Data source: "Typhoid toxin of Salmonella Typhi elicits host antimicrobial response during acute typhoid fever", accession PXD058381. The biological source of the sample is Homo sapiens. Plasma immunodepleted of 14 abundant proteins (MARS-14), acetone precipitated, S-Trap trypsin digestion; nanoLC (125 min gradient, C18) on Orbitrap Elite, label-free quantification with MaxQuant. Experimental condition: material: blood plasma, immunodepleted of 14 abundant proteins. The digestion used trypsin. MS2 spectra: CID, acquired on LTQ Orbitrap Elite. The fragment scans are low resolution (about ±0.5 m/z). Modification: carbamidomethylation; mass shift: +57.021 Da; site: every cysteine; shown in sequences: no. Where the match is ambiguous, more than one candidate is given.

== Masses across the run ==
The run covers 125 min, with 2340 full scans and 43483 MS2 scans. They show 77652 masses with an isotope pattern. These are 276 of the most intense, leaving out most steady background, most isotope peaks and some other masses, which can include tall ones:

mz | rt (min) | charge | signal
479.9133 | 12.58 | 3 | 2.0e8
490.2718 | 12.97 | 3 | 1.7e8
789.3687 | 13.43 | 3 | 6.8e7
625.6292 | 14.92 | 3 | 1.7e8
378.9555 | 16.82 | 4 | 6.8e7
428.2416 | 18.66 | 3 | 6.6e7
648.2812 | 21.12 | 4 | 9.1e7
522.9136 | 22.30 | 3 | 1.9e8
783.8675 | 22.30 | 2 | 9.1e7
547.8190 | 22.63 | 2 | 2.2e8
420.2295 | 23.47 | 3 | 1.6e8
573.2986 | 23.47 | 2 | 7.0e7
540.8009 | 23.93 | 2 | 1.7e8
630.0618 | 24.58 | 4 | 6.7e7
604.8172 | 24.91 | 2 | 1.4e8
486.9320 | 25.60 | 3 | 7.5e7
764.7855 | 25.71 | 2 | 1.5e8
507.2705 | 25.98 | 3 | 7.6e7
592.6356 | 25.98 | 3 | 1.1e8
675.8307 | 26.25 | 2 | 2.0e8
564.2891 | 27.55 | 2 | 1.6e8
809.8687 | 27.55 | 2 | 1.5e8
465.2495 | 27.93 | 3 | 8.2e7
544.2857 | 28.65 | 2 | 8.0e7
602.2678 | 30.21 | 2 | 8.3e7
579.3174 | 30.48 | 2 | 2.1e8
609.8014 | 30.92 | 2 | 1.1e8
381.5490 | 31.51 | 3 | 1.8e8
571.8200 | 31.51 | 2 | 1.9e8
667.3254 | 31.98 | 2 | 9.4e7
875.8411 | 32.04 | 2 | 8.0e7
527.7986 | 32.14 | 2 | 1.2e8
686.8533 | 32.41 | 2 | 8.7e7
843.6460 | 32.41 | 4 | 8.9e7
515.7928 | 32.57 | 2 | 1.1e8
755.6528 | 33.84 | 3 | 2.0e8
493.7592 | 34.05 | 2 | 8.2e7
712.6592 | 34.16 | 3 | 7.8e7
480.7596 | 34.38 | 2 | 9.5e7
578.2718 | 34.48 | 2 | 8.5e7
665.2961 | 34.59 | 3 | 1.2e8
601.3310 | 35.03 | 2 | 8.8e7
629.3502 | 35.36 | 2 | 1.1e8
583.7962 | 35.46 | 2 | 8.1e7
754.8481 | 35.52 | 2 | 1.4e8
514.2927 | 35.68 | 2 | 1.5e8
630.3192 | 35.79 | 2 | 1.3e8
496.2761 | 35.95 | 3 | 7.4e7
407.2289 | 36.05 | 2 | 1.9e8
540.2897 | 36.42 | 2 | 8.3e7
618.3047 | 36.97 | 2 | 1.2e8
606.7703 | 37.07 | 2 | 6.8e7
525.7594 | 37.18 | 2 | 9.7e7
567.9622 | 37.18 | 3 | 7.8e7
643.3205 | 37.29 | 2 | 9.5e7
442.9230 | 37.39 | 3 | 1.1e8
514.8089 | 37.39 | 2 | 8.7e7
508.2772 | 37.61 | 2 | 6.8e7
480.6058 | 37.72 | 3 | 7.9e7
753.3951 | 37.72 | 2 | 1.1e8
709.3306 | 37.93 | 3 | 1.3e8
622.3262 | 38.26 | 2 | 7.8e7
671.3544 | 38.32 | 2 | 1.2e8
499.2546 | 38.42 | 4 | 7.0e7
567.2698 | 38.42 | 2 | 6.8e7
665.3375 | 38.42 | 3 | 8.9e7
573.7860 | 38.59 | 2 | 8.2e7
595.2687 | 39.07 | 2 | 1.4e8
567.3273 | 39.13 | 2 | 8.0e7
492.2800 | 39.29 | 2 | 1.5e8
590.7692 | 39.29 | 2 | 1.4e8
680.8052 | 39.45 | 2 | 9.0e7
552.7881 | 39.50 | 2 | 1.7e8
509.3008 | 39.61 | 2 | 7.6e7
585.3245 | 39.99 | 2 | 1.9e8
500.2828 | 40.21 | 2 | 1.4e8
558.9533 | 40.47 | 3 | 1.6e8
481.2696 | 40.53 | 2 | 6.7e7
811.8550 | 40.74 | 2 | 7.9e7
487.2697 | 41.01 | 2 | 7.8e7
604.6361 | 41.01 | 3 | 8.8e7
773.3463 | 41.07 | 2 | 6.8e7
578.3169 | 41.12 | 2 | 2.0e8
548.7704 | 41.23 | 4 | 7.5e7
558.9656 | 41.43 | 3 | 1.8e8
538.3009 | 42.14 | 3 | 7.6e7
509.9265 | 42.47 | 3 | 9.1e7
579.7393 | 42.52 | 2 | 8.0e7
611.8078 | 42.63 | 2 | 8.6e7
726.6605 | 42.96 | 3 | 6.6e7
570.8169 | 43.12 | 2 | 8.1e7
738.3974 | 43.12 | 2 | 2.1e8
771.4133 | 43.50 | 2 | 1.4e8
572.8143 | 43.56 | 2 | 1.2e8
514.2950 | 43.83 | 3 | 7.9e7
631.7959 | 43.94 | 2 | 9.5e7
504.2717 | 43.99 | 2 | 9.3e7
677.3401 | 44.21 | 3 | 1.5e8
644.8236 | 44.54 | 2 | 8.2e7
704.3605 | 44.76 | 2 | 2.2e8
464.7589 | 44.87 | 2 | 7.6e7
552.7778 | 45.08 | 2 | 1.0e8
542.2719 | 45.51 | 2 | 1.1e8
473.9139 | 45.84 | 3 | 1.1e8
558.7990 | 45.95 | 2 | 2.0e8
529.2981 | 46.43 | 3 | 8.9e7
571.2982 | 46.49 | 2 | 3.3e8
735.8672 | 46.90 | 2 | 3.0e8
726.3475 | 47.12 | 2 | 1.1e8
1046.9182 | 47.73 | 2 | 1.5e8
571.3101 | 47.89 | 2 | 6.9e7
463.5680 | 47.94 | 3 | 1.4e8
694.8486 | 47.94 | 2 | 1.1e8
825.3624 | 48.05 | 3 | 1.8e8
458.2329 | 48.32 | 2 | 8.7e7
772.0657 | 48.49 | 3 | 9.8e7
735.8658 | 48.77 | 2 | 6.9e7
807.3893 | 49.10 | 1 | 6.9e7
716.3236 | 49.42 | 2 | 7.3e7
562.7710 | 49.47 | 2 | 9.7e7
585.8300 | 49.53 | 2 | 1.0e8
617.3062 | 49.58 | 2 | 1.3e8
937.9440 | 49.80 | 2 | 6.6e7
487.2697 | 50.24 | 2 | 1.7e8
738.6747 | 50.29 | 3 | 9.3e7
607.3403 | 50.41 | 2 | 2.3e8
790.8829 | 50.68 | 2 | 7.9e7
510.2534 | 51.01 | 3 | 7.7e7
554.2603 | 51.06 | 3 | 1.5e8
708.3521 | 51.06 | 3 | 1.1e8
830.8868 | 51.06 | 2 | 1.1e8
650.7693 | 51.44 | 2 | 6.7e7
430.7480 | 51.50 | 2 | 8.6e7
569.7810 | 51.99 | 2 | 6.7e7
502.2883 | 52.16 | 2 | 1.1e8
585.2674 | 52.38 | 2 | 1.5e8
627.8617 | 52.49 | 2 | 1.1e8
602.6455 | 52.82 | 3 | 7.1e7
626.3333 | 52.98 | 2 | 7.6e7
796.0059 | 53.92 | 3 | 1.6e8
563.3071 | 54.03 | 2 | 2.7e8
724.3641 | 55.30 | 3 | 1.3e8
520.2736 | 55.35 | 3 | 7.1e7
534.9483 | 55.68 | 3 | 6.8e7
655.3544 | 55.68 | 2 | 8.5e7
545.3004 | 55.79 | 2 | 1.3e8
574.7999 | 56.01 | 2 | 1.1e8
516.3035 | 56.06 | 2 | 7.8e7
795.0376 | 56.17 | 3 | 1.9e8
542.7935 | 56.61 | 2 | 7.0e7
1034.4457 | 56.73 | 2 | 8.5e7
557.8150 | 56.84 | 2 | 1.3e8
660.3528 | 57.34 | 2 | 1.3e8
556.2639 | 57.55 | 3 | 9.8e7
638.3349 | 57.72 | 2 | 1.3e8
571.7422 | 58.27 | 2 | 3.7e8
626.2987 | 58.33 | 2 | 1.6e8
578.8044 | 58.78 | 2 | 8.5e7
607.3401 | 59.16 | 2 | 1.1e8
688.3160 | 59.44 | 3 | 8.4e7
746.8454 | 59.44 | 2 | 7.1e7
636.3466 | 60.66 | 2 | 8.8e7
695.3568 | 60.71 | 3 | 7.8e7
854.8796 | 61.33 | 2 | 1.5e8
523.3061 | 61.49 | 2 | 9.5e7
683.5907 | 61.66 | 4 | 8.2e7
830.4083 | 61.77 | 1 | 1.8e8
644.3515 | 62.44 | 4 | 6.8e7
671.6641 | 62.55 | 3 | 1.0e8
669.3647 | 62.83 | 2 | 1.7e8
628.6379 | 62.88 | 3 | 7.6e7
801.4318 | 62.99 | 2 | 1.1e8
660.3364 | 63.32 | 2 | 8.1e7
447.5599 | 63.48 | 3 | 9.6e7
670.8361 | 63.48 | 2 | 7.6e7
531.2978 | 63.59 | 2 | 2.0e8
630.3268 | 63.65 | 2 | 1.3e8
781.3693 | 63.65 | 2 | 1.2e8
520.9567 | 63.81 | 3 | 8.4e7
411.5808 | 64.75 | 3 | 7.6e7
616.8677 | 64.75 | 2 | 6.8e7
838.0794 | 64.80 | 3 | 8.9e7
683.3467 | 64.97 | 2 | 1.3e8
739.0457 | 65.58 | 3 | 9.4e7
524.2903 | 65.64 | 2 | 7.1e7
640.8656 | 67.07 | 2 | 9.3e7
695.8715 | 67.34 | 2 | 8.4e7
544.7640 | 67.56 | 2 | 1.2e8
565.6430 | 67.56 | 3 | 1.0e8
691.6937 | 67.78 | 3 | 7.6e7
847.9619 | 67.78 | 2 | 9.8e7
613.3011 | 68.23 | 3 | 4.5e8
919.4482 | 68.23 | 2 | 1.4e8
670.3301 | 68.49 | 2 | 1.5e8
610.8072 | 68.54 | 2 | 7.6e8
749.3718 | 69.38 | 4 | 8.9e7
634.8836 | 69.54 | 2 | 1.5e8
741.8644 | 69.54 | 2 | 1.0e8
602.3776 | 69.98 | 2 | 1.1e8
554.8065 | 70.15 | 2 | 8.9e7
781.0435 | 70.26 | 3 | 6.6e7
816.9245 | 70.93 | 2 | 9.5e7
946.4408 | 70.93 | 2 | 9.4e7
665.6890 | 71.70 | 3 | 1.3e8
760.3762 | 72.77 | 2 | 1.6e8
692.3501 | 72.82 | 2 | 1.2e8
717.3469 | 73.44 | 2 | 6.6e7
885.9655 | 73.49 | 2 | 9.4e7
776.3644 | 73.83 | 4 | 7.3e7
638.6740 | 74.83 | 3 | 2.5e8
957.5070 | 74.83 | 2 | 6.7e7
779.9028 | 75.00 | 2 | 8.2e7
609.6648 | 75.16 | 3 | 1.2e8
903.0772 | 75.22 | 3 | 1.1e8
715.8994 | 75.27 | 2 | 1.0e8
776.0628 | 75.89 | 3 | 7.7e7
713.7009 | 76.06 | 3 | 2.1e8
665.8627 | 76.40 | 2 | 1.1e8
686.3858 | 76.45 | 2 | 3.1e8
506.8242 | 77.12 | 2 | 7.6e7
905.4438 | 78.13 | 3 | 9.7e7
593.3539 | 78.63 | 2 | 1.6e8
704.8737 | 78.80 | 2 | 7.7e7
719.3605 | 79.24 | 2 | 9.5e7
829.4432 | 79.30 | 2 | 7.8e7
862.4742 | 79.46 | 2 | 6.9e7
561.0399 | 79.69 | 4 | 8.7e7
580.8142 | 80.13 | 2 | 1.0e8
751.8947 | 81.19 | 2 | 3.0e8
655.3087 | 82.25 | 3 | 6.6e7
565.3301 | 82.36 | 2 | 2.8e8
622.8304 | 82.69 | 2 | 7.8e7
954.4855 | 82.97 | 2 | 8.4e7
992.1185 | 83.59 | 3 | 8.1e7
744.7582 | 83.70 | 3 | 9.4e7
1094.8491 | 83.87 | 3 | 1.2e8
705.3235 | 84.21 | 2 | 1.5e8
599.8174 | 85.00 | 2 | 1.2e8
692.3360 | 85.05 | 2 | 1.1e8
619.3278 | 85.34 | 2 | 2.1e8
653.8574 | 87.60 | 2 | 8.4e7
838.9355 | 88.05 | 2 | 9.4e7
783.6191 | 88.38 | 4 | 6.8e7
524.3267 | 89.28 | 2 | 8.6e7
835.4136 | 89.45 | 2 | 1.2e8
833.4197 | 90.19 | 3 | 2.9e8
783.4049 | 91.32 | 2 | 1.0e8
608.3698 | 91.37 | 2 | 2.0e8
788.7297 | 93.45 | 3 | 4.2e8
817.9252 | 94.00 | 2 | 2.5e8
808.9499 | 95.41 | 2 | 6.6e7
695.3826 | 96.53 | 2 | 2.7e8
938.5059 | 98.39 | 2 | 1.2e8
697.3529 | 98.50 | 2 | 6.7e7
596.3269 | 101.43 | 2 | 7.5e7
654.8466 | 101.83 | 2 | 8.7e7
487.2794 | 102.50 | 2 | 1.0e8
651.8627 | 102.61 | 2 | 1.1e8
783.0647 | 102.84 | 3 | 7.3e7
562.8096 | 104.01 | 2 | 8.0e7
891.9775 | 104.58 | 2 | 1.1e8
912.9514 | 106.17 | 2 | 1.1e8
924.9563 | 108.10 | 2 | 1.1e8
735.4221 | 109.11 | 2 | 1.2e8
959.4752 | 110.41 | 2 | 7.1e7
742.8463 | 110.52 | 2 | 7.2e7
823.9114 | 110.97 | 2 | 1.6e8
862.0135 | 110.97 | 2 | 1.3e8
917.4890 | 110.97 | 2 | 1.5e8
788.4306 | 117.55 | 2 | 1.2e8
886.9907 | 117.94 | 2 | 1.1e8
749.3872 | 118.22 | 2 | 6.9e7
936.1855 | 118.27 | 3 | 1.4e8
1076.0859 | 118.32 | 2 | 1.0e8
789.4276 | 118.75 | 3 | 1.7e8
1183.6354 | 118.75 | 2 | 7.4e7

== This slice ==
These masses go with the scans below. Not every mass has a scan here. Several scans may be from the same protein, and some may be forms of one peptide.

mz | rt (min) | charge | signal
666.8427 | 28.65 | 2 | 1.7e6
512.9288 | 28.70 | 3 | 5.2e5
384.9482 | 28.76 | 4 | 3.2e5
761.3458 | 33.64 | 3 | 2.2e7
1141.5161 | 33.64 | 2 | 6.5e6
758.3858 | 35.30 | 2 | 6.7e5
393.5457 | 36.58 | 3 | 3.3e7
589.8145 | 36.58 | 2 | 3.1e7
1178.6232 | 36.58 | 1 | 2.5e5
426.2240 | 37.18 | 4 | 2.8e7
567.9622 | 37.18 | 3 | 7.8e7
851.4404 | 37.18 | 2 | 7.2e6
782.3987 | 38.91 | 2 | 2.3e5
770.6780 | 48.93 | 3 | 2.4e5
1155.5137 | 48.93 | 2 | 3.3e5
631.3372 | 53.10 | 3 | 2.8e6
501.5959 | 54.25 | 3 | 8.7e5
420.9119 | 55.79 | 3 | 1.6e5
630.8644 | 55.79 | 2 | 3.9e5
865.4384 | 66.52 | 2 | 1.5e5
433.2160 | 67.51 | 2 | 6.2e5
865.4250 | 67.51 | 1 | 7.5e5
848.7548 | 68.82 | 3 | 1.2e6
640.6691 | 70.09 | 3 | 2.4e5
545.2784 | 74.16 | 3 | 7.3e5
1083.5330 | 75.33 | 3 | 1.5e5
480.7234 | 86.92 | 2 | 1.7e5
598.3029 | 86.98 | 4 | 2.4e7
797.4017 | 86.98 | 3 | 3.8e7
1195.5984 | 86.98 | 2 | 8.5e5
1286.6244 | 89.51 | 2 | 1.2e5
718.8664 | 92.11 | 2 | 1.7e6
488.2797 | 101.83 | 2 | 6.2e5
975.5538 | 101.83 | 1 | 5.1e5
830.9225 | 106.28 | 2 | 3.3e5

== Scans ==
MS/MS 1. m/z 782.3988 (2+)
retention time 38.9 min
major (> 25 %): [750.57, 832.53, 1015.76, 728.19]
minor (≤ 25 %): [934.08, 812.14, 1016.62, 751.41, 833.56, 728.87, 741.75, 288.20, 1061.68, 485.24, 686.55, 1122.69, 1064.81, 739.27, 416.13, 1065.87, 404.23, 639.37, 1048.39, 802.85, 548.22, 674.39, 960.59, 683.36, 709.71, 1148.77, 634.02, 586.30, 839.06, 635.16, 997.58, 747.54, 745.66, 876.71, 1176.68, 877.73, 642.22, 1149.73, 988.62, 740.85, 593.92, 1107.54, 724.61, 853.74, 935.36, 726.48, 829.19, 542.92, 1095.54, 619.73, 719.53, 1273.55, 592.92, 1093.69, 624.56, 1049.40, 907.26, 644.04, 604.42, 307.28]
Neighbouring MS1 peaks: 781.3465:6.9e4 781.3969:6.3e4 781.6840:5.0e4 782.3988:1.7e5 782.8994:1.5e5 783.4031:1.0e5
Sequences that fit:
  [Formyl]-CVQSTKPSLM[Oxidation]IQK	0.80
  another sequence or form	0.20
From: Apolipoprotein B-100 (APOB, P04114), if the peptide is right
Peak identities: 288.20 = b2, 416.13 = b3, 485.24 = b4-H2O, 586.30 = b5-H2O, 604.42 = b5, 832.53 = y7, 833.56 = y7 isotope, 960.59 = y8, 1061.68 = y9, 1148.77 = y10, 1149.73 = y10 isotope, 1176.68 = b10

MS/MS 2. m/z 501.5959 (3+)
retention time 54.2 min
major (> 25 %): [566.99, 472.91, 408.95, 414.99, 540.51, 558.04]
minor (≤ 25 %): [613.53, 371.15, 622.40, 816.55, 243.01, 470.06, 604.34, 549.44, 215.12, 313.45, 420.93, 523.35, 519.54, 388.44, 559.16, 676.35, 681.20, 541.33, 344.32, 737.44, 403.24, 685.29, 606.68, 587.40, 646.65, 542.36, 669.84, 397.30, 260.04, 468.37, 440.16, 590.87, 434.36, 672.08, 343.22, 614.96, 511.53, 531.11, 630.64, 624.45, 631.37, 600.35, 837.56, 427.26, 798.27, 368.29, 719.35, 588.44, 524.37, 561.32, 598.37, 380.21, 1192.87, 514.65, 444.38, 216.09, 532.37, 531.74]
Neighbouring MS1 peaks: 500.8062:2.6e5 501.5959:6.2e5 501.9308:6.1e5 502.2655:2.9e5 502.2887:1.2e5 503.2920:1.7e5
Sequences that fit: not identified

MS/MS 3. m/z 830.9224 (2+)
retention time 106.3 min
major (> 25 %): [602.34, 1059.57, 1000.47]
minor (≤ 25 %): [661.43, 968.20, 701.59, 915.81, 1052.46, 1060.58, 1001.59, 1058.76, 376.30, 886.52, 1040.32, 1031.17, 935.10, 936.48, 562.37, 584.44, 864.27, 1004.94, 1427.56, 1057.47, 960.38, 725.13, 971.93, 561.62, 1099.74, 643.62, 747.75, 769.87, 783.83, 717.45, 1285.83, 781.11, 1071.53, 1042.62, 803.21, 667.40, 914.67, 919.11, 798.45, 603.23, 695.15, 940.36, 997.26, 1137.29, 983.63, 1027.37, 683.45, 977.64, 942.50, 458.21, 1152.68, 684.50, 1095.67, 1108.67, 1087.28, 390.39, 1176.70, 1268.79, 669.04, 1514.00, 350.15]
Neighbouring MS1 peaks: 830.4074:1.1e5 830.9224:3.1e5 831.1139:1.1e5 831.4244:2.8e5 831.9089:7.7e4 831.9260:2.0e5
Sequences that fit:
  [Formyl]-ALYWVNGQVPDGVSK	0.90
From: Apolipoprotein B-100 (APOB, P04114)
Peak identities: 376.30 = b3, 390.39 = y4, 562.37 = b4, 584.44 = y6-H2O, 602.34 = y6, 603.23 = y6 isotope, 661.43 = b5, 683.45 = y7-H2O, 701.59 = y7, 725.13 = y13++, 886.52 = y9, 942.50 = b8-H2O, 960.38 = b8, 983.63 = y10-NH3, 1000.47 = y10, 1001.59 = y10 isotope, 1042.62 = b9-NH3, 1059.57 = b9, 1060.58 = b9 isotope, 1099.74 = y11, 1268.79 = y12-NH3, 1285.83 = y12, 1427.56 = b13

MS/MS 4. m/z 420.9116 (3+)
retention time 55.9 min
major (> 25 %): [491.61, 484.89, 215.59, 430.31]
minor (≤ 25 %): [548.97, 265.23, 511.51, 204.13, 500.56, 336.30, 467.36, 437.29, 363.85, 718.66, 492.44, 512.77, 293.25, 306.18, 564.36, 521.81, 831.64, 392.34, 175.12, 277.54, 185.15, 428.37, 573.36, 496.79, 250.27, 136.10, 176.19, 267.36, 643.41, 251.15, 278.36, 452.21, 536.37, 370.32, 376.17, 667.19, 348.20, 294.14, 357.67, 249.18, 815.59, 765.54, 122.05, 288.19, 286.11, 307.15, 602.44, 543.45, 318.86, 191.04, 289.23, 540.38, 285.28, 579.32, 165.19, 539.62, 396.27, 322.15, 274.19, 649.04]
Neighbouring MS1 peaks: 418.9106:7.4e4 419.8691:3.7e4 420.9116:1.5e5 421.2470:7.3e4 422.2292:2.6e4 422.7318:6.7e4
Sequences that fit:
  YELKLAIPEGK	0.99
From: Apolipoprotein B-100 (APOB, P04114)
Peak identities: 204.13 = y2, 215.59 = y4++, 265.23 = a2, 293.25 = b2, 428.37 = y8++, 430.31 = y4, 484.89 = y9++, 543.45 = y5, 548.97 = b10-H2O++, 718.66 = b6, 831.64 = b7

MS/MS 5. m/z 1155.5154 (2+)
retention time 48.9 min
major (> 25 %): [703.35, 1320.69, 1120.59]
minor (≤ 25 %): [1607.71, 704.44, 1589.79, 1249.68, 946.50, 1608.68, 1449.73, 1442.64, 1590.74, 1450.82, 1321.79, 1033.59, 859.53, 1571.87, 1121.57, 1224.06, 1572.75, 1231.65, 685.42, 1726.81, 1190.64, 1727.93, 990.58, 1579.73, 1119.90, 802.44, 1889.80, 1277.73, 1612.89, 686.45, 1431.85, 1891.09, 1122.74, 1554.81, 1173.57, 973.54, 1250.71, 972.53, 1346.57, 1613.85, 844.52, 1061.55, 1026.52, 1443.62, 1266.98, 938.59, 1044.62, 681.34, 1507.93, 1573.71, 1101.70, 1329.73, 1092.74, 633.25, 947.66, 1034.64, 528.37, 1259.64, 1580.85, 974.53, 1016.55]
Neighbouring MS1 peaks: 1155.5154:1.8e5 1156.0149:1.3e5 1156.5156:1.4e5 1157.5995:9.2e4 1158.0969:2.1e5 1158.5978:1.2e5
Sequences that fit:
  [Formyl]-KYTYNYEAESSSGVPGTADSR	0.85
  another sequence or form	0.15
From: Apolipoprotein B-100 (APOB, P04114)
Peak identities: 681.34 = b5-NH3, 685.42 = y7-H2O, 703.35 = y7, 704.44 = y7 isotope, 802.44 = y8, 844.52 = b6-NH3, 859.53 = y9, 946.50 = y10, 947.66 = y10 isotope, 972.53 = b7-H2O, 973.54 = b7-NH3, 974.53 = b7-NH3 isotope, 990.58 = b7, 1016.55 = y11-NH3, 1033.59 = y11, 1034.64 = y11 isotope, 1044.62 = b8-NH3, 1061.55 = b8, 1120.59 = y12, 1121.57 = y12 isotope, 1173.57 = b9-NH3, 1190.64 = b9, 1231.65 = y13-H2O, 1249.68 = y13, 1250.71 = y13 isotope, 1259.64 = b10-H2O, 1277.73 = b10, 1320.69 = y14, 1321.79 = y14 isotope, 1346.57 = b11-H2O, 1431.85 = y15-H2O, 1449.73 = y15, 1450.82 = y15 isotope, 1579.73 = a14, 1589.79 = b14-H2O, 1607.71 = b14, 1608.68 = b14 isotope, 1612.89 = y16, 1613.85 = y16 isotope, 1726.81 = y17, 1727.93 = y17 isotope, 1889.80 = y18

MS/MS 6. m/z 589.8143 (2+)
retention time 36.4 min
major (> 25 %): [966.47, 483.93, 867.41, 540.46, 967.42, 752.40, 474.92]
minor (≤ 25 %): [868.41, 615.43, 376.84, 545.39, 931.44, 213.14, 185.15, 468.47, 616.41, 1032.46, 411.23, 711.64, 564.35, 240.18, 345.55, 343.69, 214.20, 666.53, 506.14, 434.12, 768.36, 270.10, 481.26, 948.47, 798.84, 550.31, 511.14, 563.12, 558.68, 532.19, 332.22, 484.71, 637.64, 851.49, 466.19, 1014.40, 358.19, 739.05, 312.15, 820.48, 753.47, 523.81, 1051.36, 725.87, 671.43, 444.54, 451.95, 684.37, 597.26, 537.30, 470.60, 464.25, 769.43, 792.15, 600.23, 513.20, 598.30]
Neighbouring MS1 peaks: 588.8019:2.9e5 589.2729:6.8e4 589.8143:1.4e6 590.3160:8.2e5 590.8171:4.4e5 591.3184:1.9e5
Sequences that fit:
  VLVDHFGYTK	0.99
From: Apolipoprotein B-100 (APOB, P04114)
Peak identities: 185.15 = a2, 213.14 = b2, 312.15 = b3, 376.84 = y6++, 411.23 = y3, 474.92 = y8-H2O++, 483.93 = y8++, 540.46 = y9++, 564.35 = b5, 597.26 = y5-H2O, 615.43 = y5, 752.40 = y6, 753.47 = y6 isotope, 768.36 = b7, 769.43 = b7 isotope, 867.41 = y7, 868.41 = y7 isotope, 931.44 = b8, 948.47 = y8-H2O, 966.47 = y8, 967.42 = y8 isotope, 1032.46 = b9

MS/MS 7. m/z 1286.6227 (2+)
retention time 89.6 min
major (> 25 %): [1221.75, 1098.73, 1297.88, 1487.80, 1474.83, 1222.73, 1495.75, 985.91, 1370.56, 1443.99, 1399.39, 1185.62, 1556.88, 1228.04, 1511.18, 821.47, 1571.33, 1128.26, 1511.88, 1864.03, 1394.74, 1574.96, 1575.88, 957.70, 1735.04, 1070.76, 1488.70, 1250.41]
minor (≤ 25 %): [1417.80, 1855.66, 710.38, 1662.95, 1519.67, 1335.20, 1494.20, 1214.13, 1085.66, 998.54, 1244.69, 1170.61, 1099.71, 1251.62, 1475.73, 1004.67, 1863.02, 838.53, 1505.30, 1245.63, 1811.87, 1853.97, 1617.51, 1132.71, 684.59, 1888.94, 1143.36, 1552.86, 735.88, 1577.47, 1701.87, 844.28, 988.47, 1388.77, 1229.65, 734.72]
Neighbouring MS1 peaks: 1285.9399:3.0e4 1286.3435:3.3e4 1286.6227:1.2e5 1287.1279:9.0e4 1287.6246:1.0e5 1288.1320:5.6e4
Sequences that fit: unknown

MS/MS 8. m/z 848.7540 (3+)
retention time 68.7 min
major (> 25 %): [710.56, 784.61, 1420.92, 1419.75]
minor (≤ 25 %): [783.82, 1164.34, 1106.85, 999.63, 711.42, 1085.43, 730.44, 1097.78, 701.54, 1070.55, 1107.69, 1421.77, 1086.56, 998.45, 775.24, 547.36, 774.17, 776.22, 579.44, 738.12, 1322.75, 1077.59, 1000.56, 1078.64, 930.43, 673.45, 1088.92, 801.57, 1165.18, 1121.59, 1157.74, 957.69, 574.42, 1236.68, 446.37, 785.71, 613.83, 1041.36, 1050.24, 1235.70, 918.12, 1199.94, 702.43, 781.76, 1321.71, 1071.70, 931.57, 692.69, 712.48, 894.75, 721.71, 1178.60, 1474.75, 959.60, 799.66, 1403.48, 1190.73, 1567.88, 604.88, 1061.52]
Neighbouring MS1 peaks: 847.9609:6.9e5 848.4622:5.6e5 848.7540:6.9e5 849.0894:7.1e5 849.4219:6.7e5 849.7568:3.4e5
Sequences that fit:
  GMTRPLSTLISSSQSCQYTLDAK	0.99
From: Apolipoprotein B-100 (APOB, P04114)
Peak identities: 547.36 = y5, 579.44 = b11++, 613.83 = b12-H2O++, 710.56 = y6, 711.42 = y6 isotope, 730.44 = b14++, 738.12 = y13++, 774.17 = b15++, 918.12 = b17++, 998.45 = y8, 999.63 = b18++, 1070.55 = b10, 1071.70 = b10 isotope, 1085.43 = y9, 1086.56 = y9 isotope, 1097.78 = b20-H2O++, 1106.85 = b20++, 1157.74 = b11, 1164.34 = b21++, 1178.60 = y21++, 1190.73 = b22-H2O++, 1474.75 = y13

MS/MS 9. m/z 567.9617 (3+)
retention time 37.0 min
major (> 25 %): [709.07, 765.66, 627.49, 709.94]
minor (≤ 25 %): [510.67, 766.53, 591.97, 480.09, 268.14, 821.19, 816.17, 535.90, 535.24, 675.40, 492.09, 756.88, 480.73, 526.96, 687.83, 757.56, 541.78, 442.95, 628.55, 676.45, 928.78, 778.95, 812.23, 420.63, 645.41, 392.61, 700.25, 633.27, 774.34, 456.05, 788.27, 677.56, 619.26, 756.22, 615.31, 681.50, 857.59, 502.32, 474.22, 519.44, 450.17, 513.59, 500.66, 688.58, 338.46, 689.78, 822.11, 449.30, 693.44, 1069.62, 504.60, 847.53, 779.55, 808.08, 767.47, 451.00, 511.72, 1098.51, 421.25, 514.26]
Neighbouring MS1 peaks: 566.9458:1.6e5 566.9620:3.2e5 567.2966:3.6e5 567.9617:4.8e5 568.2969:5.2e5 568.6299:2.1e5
Sequences that fit:
  ATLYALSHAVNNYHK	0.99
From: Apolipoprotein B-100 (APOB, P04114)
Peak identities: 268.14 = b3-H2O, 502.32 = b5-H2O, 510.67 = y13+++, 535.24 = y9++, 591.97 = y10++, 615.31 = b6-H2O, 627.49 = y11++, 633.27 = b6, 675.40 = y5, 676.45 = y5 isotope, 709.07 = y12++, 765.66 = y13++, 774.34 = y6, 816.17 = y14++, 857.59 = b8

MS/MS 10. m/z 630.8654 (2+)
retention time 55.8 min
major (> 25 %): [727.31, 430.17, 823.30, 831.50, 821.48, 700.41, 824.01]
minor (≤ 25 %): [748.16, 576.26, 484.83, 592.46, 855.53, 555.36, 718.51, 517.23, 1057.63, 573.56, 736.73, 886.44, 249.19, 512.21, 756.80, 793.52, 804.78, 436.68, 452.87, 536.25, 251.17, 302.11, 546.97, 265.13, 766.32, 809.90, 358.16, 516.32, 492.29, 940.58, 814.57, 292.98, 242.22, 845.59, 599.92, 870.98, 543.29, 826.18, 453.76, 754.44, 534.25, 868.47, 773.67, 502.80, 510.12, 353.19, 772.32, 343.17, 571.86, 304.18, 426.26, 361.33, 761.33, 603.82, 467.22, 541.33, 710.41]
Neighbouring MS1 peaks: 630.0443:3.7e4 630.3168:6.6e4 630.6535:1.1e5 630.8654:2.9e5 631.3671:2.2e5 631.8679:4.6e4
The same neutral mass as scan 4, at another charge and at about the same time. The peaks in common include scan 4's b2, b6, b7, y4, y5 and y9++.
Sequences that fit:
  YELKLAIPEGK	0.99
From: Apolipoprotein B-100 (APOB, P04114)
Peak identities: 265.13 = a2, 292.98 = b2, 430.17 = y4, 484.83 = y9++, 516.32 = b4-H2O, 517.23 = b4-NH3, 534.25 = b4, 543.29 = y5, 700.41 = b6-H2O, 710.41 = y7-NH3, 718.51 = b6, 727.31 = y7, 814.57 = b7-NH3, 831.50 = b7, 855.53 = y8, 1057.63 = b9

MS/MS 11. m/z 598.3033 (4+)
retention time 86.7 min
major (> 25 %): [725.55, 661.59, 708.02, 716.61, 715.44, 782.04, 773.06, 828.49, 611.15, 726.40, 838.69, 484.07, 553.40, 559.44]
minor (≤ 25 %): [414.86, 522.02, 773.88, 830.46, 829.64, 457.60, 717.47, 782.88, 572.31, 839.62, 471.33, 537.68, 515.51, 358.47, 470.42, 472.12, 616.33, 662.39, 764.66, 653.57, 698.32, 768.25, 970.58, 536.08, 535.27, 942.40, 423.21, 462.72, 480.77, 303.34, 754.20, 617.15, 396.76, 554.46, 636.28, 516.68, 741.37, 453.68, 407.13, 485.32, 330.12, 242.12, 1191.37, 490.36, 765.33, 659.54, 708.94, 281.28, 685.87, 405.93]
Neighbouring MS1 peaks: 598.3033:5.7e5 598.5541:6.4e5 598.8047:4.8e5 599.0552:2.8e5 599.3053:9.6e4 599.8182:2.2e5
Sequences that fit:
  DKDQEVLLQTFLDDASPGDKR	0.99
From: Apolipoprotein B-100 (APOB, P04114)
Peak identities: 303.34 = y2, 358.47 = b6++, 414.86 = b7++, 423.21 = y8++, 471.33 = b8++, 480.77 = y9++, 484.07 = y13+++, 522.02 = y14+++, 535.27 = b9++, 537.68 = y10++, 559.44 = y15+++, 572.31 = y5, 611.15 = y11++, 616.33 = b5, 661.59 = y12++, 698.32 = b6-NH3, 715.44 = b6, 725.55 = y13++, 764.66 = b13-H2O++, 773.06 = y14-H2O++ or b13++, 782.04 = y14++, 828.49 = b7, 829.64 = b7 isotope, 838.69 = y15++, 942.40 = y9-H2O

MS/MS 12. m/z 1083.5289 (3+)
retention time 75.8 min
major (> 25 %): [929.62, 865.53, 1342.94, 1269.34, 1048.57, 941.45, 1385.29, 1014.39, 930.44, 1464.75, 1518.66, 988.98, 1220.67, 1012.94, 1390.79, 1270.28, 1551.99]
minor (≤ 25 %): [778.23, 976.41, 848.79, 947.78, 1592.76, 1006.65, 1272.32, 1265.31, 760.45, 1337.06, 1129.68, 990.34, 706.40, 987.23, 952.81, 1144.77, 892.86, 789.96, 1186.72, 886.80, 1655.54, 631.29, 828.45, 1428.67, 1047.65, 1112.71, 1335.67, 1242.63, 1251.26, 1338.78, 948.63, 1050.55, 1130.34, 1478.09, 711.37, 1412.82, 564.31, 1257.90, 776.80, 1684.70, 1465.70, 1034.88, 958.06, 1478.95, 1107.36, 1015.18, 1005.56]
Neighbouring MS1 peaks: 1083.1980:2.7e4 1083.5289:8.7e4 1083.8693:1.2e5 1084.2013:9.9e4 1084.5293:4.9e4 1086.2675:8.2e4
Sequences that fit:
  VLVDHFGYTKDDKHEQDMVNGIMLSVEK selected as M+1	0.75
  VLVDHFGYTKDDKHEQ[Deamidated]DMVNGIMLSVEK	0.10
  another sequence or form	0.15
From: Apolipoprotein B-100 (APOB, P04114)
Peak identities, taking the likeliest candidate: 564.31 = b5, 706.40 = y6, 711.37 = b6, 828.45 = b14++, 865.53 = y15++, 892.86 = b15++, 929.62 = y16++, 941.45 = y24+++, 987.23 = y17++, 990.34 = y9, 1005.56 = b17-H2O++, 1014.39 = b17++, 1129.68 = b19++, 1186.72 = b20++, 1220.67 = y11, 1269.34 = y22++, 1335.67 = y12, 1337.06 = b23++, 1342.94 = y23++, 1390.79 = b12, 1518.66 = b13 or y26++, 1592.76 = y14

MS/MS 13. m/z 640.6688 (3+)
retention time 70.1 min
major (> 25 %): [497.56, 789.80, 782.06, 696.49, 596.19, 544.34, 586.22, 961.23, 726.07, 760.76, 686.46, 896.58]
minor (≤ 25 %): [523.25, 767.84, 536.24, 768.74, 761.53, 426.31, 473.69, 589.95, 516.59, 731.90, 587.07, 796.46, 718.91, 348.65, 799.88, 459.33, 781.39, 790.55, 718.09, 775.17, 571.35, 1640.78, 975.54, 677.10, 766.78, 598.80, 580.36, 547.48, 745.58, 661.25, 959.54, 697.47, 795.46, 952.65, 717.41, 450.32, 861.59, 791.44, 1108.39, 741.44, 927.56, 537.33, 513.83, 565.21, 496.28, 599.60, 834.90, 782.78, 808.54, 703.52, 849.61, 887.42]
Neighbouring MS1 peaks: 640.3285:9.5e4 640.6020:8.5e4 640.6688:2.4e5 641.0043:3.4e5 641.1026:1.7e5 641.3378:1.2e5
Sequences that fit:
  [Formyl]-EALKESQLPTVMDFRK	0.85
  another sequence or form	0.15
From: Apolipoprotein B-100 (APOB, P04114)
Peak identities: 450.32 = y3, 497.56 = y8++, 547.48 = y4-H2O, 571.35 = a5, 686.46 = b6, 696.49 = y5, 697.47 = y5 isotope, 726.07 = y12++, 789.80 = y13++, 795.46 = y6, 796.46 = b7-H2O, 887.42 = b15++, 896.58 = y7, 927.56 = b8

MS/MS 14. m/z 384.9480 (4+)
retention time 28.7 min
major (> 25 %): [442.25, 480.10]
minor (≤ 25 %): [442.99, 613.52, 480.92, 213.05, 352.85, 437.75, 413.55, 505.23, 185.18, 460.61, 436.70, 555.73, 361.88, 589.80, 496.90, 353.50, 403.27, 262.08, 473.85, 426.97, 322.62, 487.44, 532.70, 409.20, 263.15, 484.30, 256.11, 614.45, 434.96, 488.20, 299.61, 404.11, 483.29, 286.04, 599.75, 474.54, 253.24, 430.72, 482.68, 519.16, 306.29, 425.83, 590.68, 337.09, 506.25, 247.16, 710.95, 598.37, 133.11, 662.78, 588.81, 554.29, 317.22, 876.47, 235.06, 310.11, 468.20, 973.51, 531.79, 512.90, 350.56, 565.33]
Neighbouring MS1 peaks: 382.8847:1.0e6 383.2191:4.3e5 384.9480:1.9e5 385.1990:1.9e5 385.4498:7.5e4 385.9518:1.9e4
Sequences that fit:
  VLVDHFGYTKDDK	0.99
From: Apolipoprotein B-100 (APOB, P04114)
Peak identities: 185.18 = a2, 213.05 = b2, 262.08 = y2, 442.25 = y11+++, 480.10 = y12+++, 505.23 = y4, 506.25 = y4 isotope, 555.73 = y9++, 613.52 = y10++

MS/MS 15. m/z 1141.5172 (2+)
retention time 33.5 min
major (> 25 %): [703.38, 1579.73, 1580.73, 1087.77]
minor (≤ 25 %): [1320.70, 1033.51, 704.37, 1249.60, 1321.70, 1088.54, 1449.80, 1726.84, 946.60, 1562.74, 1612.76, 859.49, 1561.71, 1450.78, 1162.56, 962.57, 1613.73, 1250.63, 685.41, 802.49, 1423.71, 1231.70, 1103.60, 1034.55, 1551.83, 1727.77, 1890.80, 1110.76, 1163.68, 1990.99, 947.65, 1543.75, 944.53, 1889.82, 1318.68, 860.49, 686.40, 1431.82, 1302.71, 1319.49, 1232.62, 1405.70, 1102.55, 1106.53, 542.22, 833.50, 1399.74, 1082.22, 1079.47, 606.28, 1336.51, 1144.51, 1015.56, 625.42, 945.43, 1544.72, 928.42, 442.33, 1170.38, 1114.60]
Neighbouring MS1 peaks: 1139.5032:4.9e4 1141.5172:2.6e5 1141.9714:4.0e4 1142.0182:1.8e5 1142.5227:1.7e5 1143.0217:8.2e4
Against scan 5, this peptide measures about 28.00 Da lighter. Recurring here: scan 5's y8, y9, y10, y14, y15, y16, y17 and y18. Shifted by that mass: scan 5's b7 to 962.57, b9 to 1162.56, b14 to 1579.73.
Sequences that fit:
  KYTYNYEAESSSGVPGTADSR	0.99
From: Apolipoprotein B-100 (APOB, P04114)
Peak identities: 606.28 = y6, 685.41 = y7-H2O, 703.38 = y7, 704.37 = y7 isotope, 802.49 = y8, 833.50 = b6, 859.49 = y9, 860.49 = y9 isotope, 928.42 = y10-H2O, 944.53 = b7-H2O, 946.60 = y10, 947.65 = y10 isotope, 962.57 = b7, 1033.51 = b8 or y11, 1102.55 = y12-H2O, 1103.60 = y12-NH3, 1144.51 = b9-H2O, 1162.56 = b9, 1163.68 = b9 isotope, 1249.60 = y13 or b10, 1302.71 = y14-H2O, 1318.68 = b11-H2O, 1319.49 = b11-H2O isotope, 1320.70 = y14, 1321.70 = y14 isotope, 1336.51 = b11, 1405.70 = b12-H2O, 1423.71 = b12, 1431.82 = y15-H2O, 1449.80 = y15, 1450.78 = y15 isotope, 1551.83 = a14, 1561.71 = b14-H2O, 1562.74 = b14-NH3, 1579.73 = b14, 1580.73 = b14 isotope, 1612.76 = y16, 1613.73 = y16 isotope, 1726.84 = y17, 1727.77 = y17 isotope, 1889.82 = y18, 1890.80 = y18 isotope, 1990.99 = y19

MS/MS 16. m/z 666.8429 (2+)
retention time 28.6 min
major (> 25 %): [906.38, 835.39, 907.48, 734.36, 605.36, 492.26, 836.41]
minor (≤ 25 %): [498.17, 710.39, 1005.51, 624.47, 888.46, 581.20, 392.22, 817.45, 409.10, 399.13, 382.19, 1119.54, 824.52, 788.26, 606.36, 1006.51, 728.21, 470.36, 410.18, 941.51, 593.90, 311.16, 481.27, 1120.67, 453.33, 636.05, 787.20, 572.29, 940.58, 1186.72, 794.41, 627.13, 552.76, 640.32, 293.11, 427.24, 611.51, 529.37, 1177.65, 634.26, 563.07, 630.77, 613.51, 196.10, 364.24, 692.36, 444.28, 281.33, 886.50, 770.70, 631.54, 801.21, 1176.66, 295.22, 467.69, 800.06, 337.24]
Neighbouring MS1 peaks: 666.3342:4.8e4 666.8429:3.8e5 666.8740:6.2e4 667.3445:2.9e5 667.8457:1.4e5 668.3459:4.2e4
Sequences that fit:
  [Formyl]-KGNVATEISTER	0.80
  K[Formyl]GNVATEISTER	0.05
From: Apolipoprotein B-100 (APOB, P04114)
Peak identities, taking the likeliest candidate: 196.10 = b2-H2O, 311.16 = b3-NH3, 399.13 = a4, 409.10 = b4-H2O or y7-H2O++, 427.24 = b4, 481.27 = b5-NH3, 492.26 = y4, 498.17 = b5, 581.20 = b6-H2O, 605.36 = y5, 606.36 = y5 isotope, 710.39 = b7-H2O, 728.21 = b7, 734.36 = y6, 817.45 = y7-H2O, 835.39 = y7, 836.41 = y7 isotope, 888.46 = y8-H2O, 906.38 = y8, 907.48 = y8 isotope, 1005.51 = y9, 1006.51 = y9 isotope, 1119.54 = y10, 1120.67 = y10 isotope, 1176.66 = y11

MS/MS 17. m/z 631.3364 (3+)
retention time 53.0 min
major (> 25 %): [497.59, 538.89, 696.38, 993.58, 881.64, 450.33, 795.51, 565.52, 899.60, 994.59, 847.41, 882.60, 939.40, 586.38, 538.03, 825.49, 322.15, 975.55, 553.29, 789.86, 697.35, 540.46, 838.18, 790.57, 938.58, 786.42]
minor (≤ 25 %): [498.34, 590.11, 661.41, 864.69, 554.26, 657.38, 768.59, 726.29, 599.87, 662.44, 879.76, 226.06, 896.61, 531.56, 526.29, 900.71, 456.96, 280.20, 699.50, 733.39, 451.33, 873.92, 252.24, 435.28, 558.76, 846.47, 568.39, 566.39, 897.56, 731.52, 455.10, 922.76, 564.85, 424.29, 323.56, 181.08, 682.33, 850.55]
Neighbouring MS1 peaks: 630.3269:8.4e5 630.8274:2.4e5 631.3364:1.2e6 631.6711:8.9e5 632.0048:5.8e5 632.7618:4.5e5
Relative to scan 13, this peptide measures about 28.00 Da lighter. The peaks in common include that scan's y3, y5, y6, y7 and y8++. Shifted by that mass: that scan's b8 to 899.60.
Sequences that fit:
  EALKESQLPTVMDFRK	0.99
From: Apolipoprotein B-100 (APOB, P04114)
Peak identities: 424.29 = b4-H2O, 450.33 = y3, 451.33 = y3 isotope, 497.59 = y8++, 540.46 = b10-H2O++, 565.52 = y4, 566.39 = y4 isotope, 661.41 = y11++, 696.38 = y5, 697.35 = y5 isotope, 786.42 = b7 or b14-H2O++, 795.51 = y6, 846.47 = y14++, 864.69 = b15-H2O++, 896.61 = y7, 899.60 = b8, 900.71 = b8 isotope, 993.58 = y8, 994.59 = y8 isotope

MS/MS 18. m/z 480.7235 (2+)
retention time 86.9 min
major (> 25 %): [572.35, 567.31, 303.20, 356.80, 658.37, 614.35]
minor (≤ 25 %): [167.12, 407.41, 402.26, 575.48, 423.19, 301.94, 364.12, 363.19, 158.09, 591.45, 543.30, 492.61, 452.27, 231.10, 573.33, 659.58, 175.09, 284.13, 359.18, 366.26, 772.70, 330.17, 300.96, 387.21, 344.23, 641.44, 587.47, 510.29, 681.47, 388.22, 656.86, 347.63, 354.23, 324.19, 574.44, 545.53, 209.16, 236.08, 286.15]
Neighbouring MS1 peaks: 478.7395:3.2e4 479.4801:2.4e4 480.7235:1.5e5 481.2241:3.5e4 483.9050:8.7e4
Compared with scan 11, the neutral mass is about 1429.75 Da lighter. The peaks in common include scan 11's y2, y5 and y8++.
Sequences that fit:
  DDASPGDKR	0.99
From: Apolipoprotein B-100 (APOB, P04114)
Peak identities: 158.09 = y1-NH3, 175.09 = y1, 231.10 = b2, 284.13 = b3-H2O, 286.15 = y2-NH3, 301.94 = b3, 303.20 = y2, 330.17 = y6++, 356.80 = y7-H2O++, 423.19 = y8++, 543.30 = b6, 572.35 = y5, 573.33 = y5 isotope, 641.44 = y6-H2O, 658.37 = b7

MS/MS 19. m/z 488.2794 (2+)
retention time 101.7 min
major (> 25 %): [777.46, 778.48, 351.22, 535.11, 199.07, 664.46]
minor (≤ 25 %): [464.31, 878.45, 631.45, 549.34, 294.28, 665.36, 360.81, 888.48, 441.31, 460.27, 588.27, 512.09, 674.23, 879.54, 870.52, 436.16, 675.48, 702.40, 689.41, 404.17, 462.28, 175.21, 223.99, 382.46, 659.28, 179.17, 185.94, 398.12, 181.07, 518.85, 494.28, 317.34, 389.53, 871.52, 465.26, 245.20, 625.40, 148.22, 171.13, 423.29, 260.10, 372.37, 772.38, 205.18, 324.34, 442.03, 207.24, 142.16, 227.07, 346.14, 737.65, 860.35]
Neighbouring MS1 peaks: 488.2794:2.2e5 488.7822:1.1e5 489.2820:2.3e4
Sequences that fit:
  PTLEALFGK	0.99
From: Apolipoprotein B-100 (APOB, P04114)
Peak identities: 171.13 = a2, 181.07 = b2-H2O, 199.07 = b2, 294.28 = b3-H2O, 351.22 = y3, 423.29 = b4-H2O, 441.31 = b4, 464.31 = y4, 465.26 = y4 isotope, 494.28 = b5-H2O, 512.09 = b5, 535.11 = y5, 625.40 = b6, 664.46 = y6, 772.38 = b7, 777.46 = y7, 778.48 = y7 isotope, 878.45 = y8, 879.54 = y8 isotope

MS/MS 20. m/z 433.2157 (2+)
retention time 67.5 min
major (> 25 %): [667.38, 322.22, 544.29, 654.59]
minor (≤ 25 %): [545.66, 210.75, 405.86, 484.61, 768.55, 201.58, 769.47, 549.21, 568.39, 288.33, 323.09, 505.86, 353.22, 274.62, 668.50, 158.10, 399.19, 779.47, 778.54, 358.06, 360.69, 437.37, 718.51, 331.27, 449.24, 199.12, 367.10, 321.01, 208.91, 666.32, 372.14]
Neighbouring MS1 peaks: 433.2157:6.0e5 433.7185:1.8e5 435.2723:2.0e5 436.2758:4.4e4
Sequences that fit:
  PTVMDFR	0.99
From: Apolipoprotein B-100 (APOB, P04114)
Peak identities: 158.10 = y1-NH3, 199.12 = b2, 322.22 = y2, 437.37 = y3, 544.29 = b5, 568.39 = y4, 667.38 = y5, 668.50 = y5 isotope, 768.55 = y6

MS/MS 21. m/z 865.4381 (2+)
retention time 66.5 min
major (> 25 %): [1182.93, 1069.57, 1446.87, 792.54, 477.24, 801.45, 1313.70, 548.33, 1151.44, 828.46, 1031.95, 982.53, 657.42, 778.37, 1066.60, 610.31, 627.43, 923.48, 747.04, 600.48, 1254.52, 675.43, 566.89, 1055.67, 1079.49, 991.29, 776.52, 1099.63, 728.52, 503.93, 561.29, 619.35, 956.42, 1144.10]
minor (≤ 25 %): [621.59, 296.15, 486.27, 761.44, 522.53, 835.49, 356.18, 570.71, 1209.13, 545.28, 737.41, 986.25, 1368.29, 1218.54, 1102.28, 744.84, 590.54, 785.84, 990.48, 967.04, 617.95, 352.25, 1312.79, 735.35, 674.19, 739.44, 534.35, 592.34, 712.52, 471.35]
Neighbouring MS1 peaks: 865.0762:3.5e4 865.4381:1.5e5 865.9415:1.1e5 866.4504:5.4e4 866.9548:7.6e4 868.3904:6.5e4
Sequences that fit:
  [Formyl]-ATLYALSHAVNNYHK	0.70
  AT[Formyl]LYALSHAVNNYHK	0.10
  another sequence or form	0.20
From: Apolipoprotein B-100 (APOB, P04114), if the peptide is right
Peak identities, taking the likeliest candidate: 296.15 = b3-H2O, 477.24 = b4, 548.33 = b5, 561.29 = y4, 627.43 = y11++, 657.42 = y5-H2O, 675.43 = y5, 792.54 = b14++, 956.42 = b9, 982.53 = y8, 1055.67 = b10, 1069.57 = y9, 1446.87 = b13

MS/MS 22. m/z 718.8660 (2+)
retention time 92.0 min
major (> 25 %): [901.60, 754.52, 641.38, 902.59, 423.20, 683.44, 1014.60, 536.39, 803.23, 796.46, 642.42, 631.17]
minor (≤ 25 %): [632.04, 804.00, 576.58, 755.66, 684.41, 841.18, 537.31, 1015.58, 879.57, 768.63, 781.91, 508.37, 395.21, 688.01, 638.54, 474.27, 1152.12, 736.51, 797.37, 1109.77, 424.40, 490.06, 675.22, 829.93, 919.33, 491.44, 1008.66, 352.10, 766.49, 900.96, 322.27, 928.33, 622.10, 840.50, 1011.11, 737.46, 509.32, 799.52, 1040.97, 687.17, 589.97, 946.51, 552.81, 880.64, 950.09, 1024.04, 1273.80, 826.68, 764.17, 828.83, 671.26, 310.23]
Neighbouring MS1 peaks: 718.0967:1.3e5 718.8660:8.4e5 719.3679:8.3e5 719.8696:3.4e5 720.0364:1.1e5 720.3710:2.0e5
Sequences that fit:
  [Formyl]-EQHLFLPFSYK	0.90
From: Apolipoprotein B-100 (APOB, P04114)
Peak identities: 310.23 = y2, 395.21 = a3, 423.20 = b3, 424.40 = b3 isotope, 508.37 = a4, 536.39 = b4, 537.31 = b4 isotope, 576.58 = y9++, 641.38 = y5, 642.42 = y5 isotope, 683.44 = b5, 684.41 = b5 isotope, 736.51 = y6-H2O, 754.52 = y6, 755.66 = y6 isotope, 796.46 = b6, 797.37 = b6 isotope, 901.60 = y7, 902.59 = y7 isotope, 1014.60 = y8, 1015.58 = y8 isotope, 1273.80 = b10-NH3

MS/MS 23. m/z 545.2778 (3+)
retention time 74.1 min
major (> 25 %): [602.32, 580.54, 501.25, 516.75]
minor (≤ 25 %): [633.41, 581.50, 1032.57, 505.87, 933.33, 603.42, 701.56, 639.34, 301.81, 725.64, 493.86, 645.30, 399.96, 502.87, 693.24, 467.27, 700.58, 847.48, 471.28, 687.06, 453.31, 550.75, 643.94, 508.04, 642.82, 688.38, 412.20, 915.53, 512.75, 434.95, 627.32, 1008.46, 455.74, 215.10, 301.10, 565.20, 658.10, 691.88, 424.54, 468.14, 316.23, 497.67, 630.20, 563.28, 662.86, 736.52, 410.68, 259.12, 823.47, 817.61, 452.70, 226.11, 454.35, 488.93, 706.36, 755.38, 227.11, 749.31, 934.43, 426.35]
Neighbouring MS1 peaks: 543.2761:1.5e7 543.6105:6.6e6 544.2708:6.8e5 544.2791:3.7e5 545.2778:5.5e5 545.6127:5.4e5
Sequences that fit:
  ALYWVN[Deamidated]GQVPDGVSK	0.80
  ALYWVNGQ[Deamidated]VPDGVSK	0.05
  another sequence or form	0.15
From: Apolipoprotein B-100 (APOB, P04114)
Peak identities, taking the likeliest candidate: 301.81 = y6++, 316.23 = y3-NH3, 467.27 = b8++, 501.25 = y10++, 516.75 = b9++, 602.32 = y6, 603.42 = y6 isotope, 633.41 = b5, 643.94 = y12++, 725.64 = y13++, 915.53 = b8-H2O, 1032.57 = b9

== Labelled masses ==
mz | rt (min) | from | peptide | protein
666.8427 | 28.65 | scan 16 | [Formyl]-KGNVATEISTER (site uncertain) | APOB
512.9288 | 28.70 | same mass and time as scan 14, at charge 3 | VLVDHFGYTKDDK | APOB
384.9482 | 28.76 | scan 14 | VLVDHFGYTKDDK | APOB
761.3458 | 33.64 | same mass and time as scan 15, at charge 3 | KYTYNYEAESSSGVPGTADSR | APOB
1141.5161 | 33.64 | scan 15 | KYTYNYEAESSSGVPGTADSR | APOB
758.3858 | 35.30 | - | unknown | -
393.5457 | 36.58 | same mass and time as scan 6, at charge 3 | VLVDHFGYTK | APOB
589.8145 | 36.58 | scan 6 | VLVDHFGYTK | APOB
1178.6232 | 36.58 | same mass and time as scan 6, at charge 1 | VLVDHFGYTK | APOB
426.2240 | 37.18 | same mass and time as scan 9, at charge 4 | ATLYALSHAVNNYHK | APOB
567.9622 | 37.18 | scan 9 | ATLYALSHAVNNYHK | APOB
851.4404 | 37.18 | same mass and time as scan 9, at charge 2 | ATLYALSHAVNNYHK | APOB
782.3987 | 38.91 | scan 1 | [Formyl]-CVQSTKPSLM[Oxidation]IQK (uncertain) | APOB, if the peptide is right
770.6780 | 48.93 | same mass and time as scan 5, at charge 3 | [Formyl]-KYTYNYEAESSSGVPGTADSR | APOB
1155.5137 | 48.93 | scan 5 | [Formyl]-KYTYNYEAESSSGVPGTADSR | APOB
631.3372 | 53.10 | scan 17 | EALKESQLPTVMDFRK | APOB
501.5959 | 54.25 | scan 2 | unknown | -
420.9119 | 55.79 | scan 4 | YELKLAIPEGK | APOB
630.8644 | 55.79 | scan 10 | YELKLAIPEGK | APOB
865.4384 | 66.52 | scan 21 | [Formyl]-ATLYALSHAVNNYHK (uncertain) | APOB, if the peptide is right
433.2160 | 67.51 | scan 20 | PTVMDFR | APOB
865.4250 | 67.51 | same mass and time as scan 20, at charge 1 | PTVMDFR | APOB
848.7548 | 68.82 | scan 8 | GMTRPLSTLISSSQSCQYTLDAK | APOB
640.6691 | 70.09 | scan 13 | [Formyl]-EALKESQLPTVMDFRK | APOB
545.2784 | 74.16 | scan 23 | ALYWVN[Deamidated]GQVPDGVSK (site uncertain) | APOB
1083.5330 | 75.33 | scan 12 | VLVDHFGYTKDDKHEQDMVNGIMLSVEK selected as M+1 (uncertain) | APOB
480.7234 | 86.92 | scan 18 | DDASPGDKR | APOB
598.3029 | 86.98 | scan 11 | DKDQEVLLQTFLDDASPGDKR | APOB
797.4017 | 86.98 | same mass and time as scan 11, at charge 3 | DKDQEVLLQTFLDDASPGDKR | APOB
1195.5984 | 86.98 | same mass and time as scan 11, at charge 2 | DKDQEVLLQTFLDDASPGDKR | APOB
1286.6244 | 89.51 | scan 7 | unknown | -
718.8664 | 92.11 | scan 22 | [Formyl]-EQHLFLPFSYK | APOB
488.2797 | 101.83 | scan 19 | PTLEALFGK | APOB
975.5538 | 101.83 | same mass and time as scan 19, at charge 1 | PTLEALFGK | APOB
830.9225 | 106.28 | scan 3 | [Formyl]-ALYWVNGQVPDGVSK | APOB

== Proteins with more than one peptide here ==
- Scans 3, 4, 5, 6, 8, 9, 10, 11, 12, 13, 14, 15, 16, 17, 18, 19, 20, 22 and 23: 15 peptides of Apolipoprotein B-100 (APOB, P04114). These scans cover residues 51-71, 129-139, 196-207, 230-252, 263-273, 440-454, 538-558, 617-632, 699-707 and 718-760 of its 4563 residues. Scans 1 and 21 may belong here too.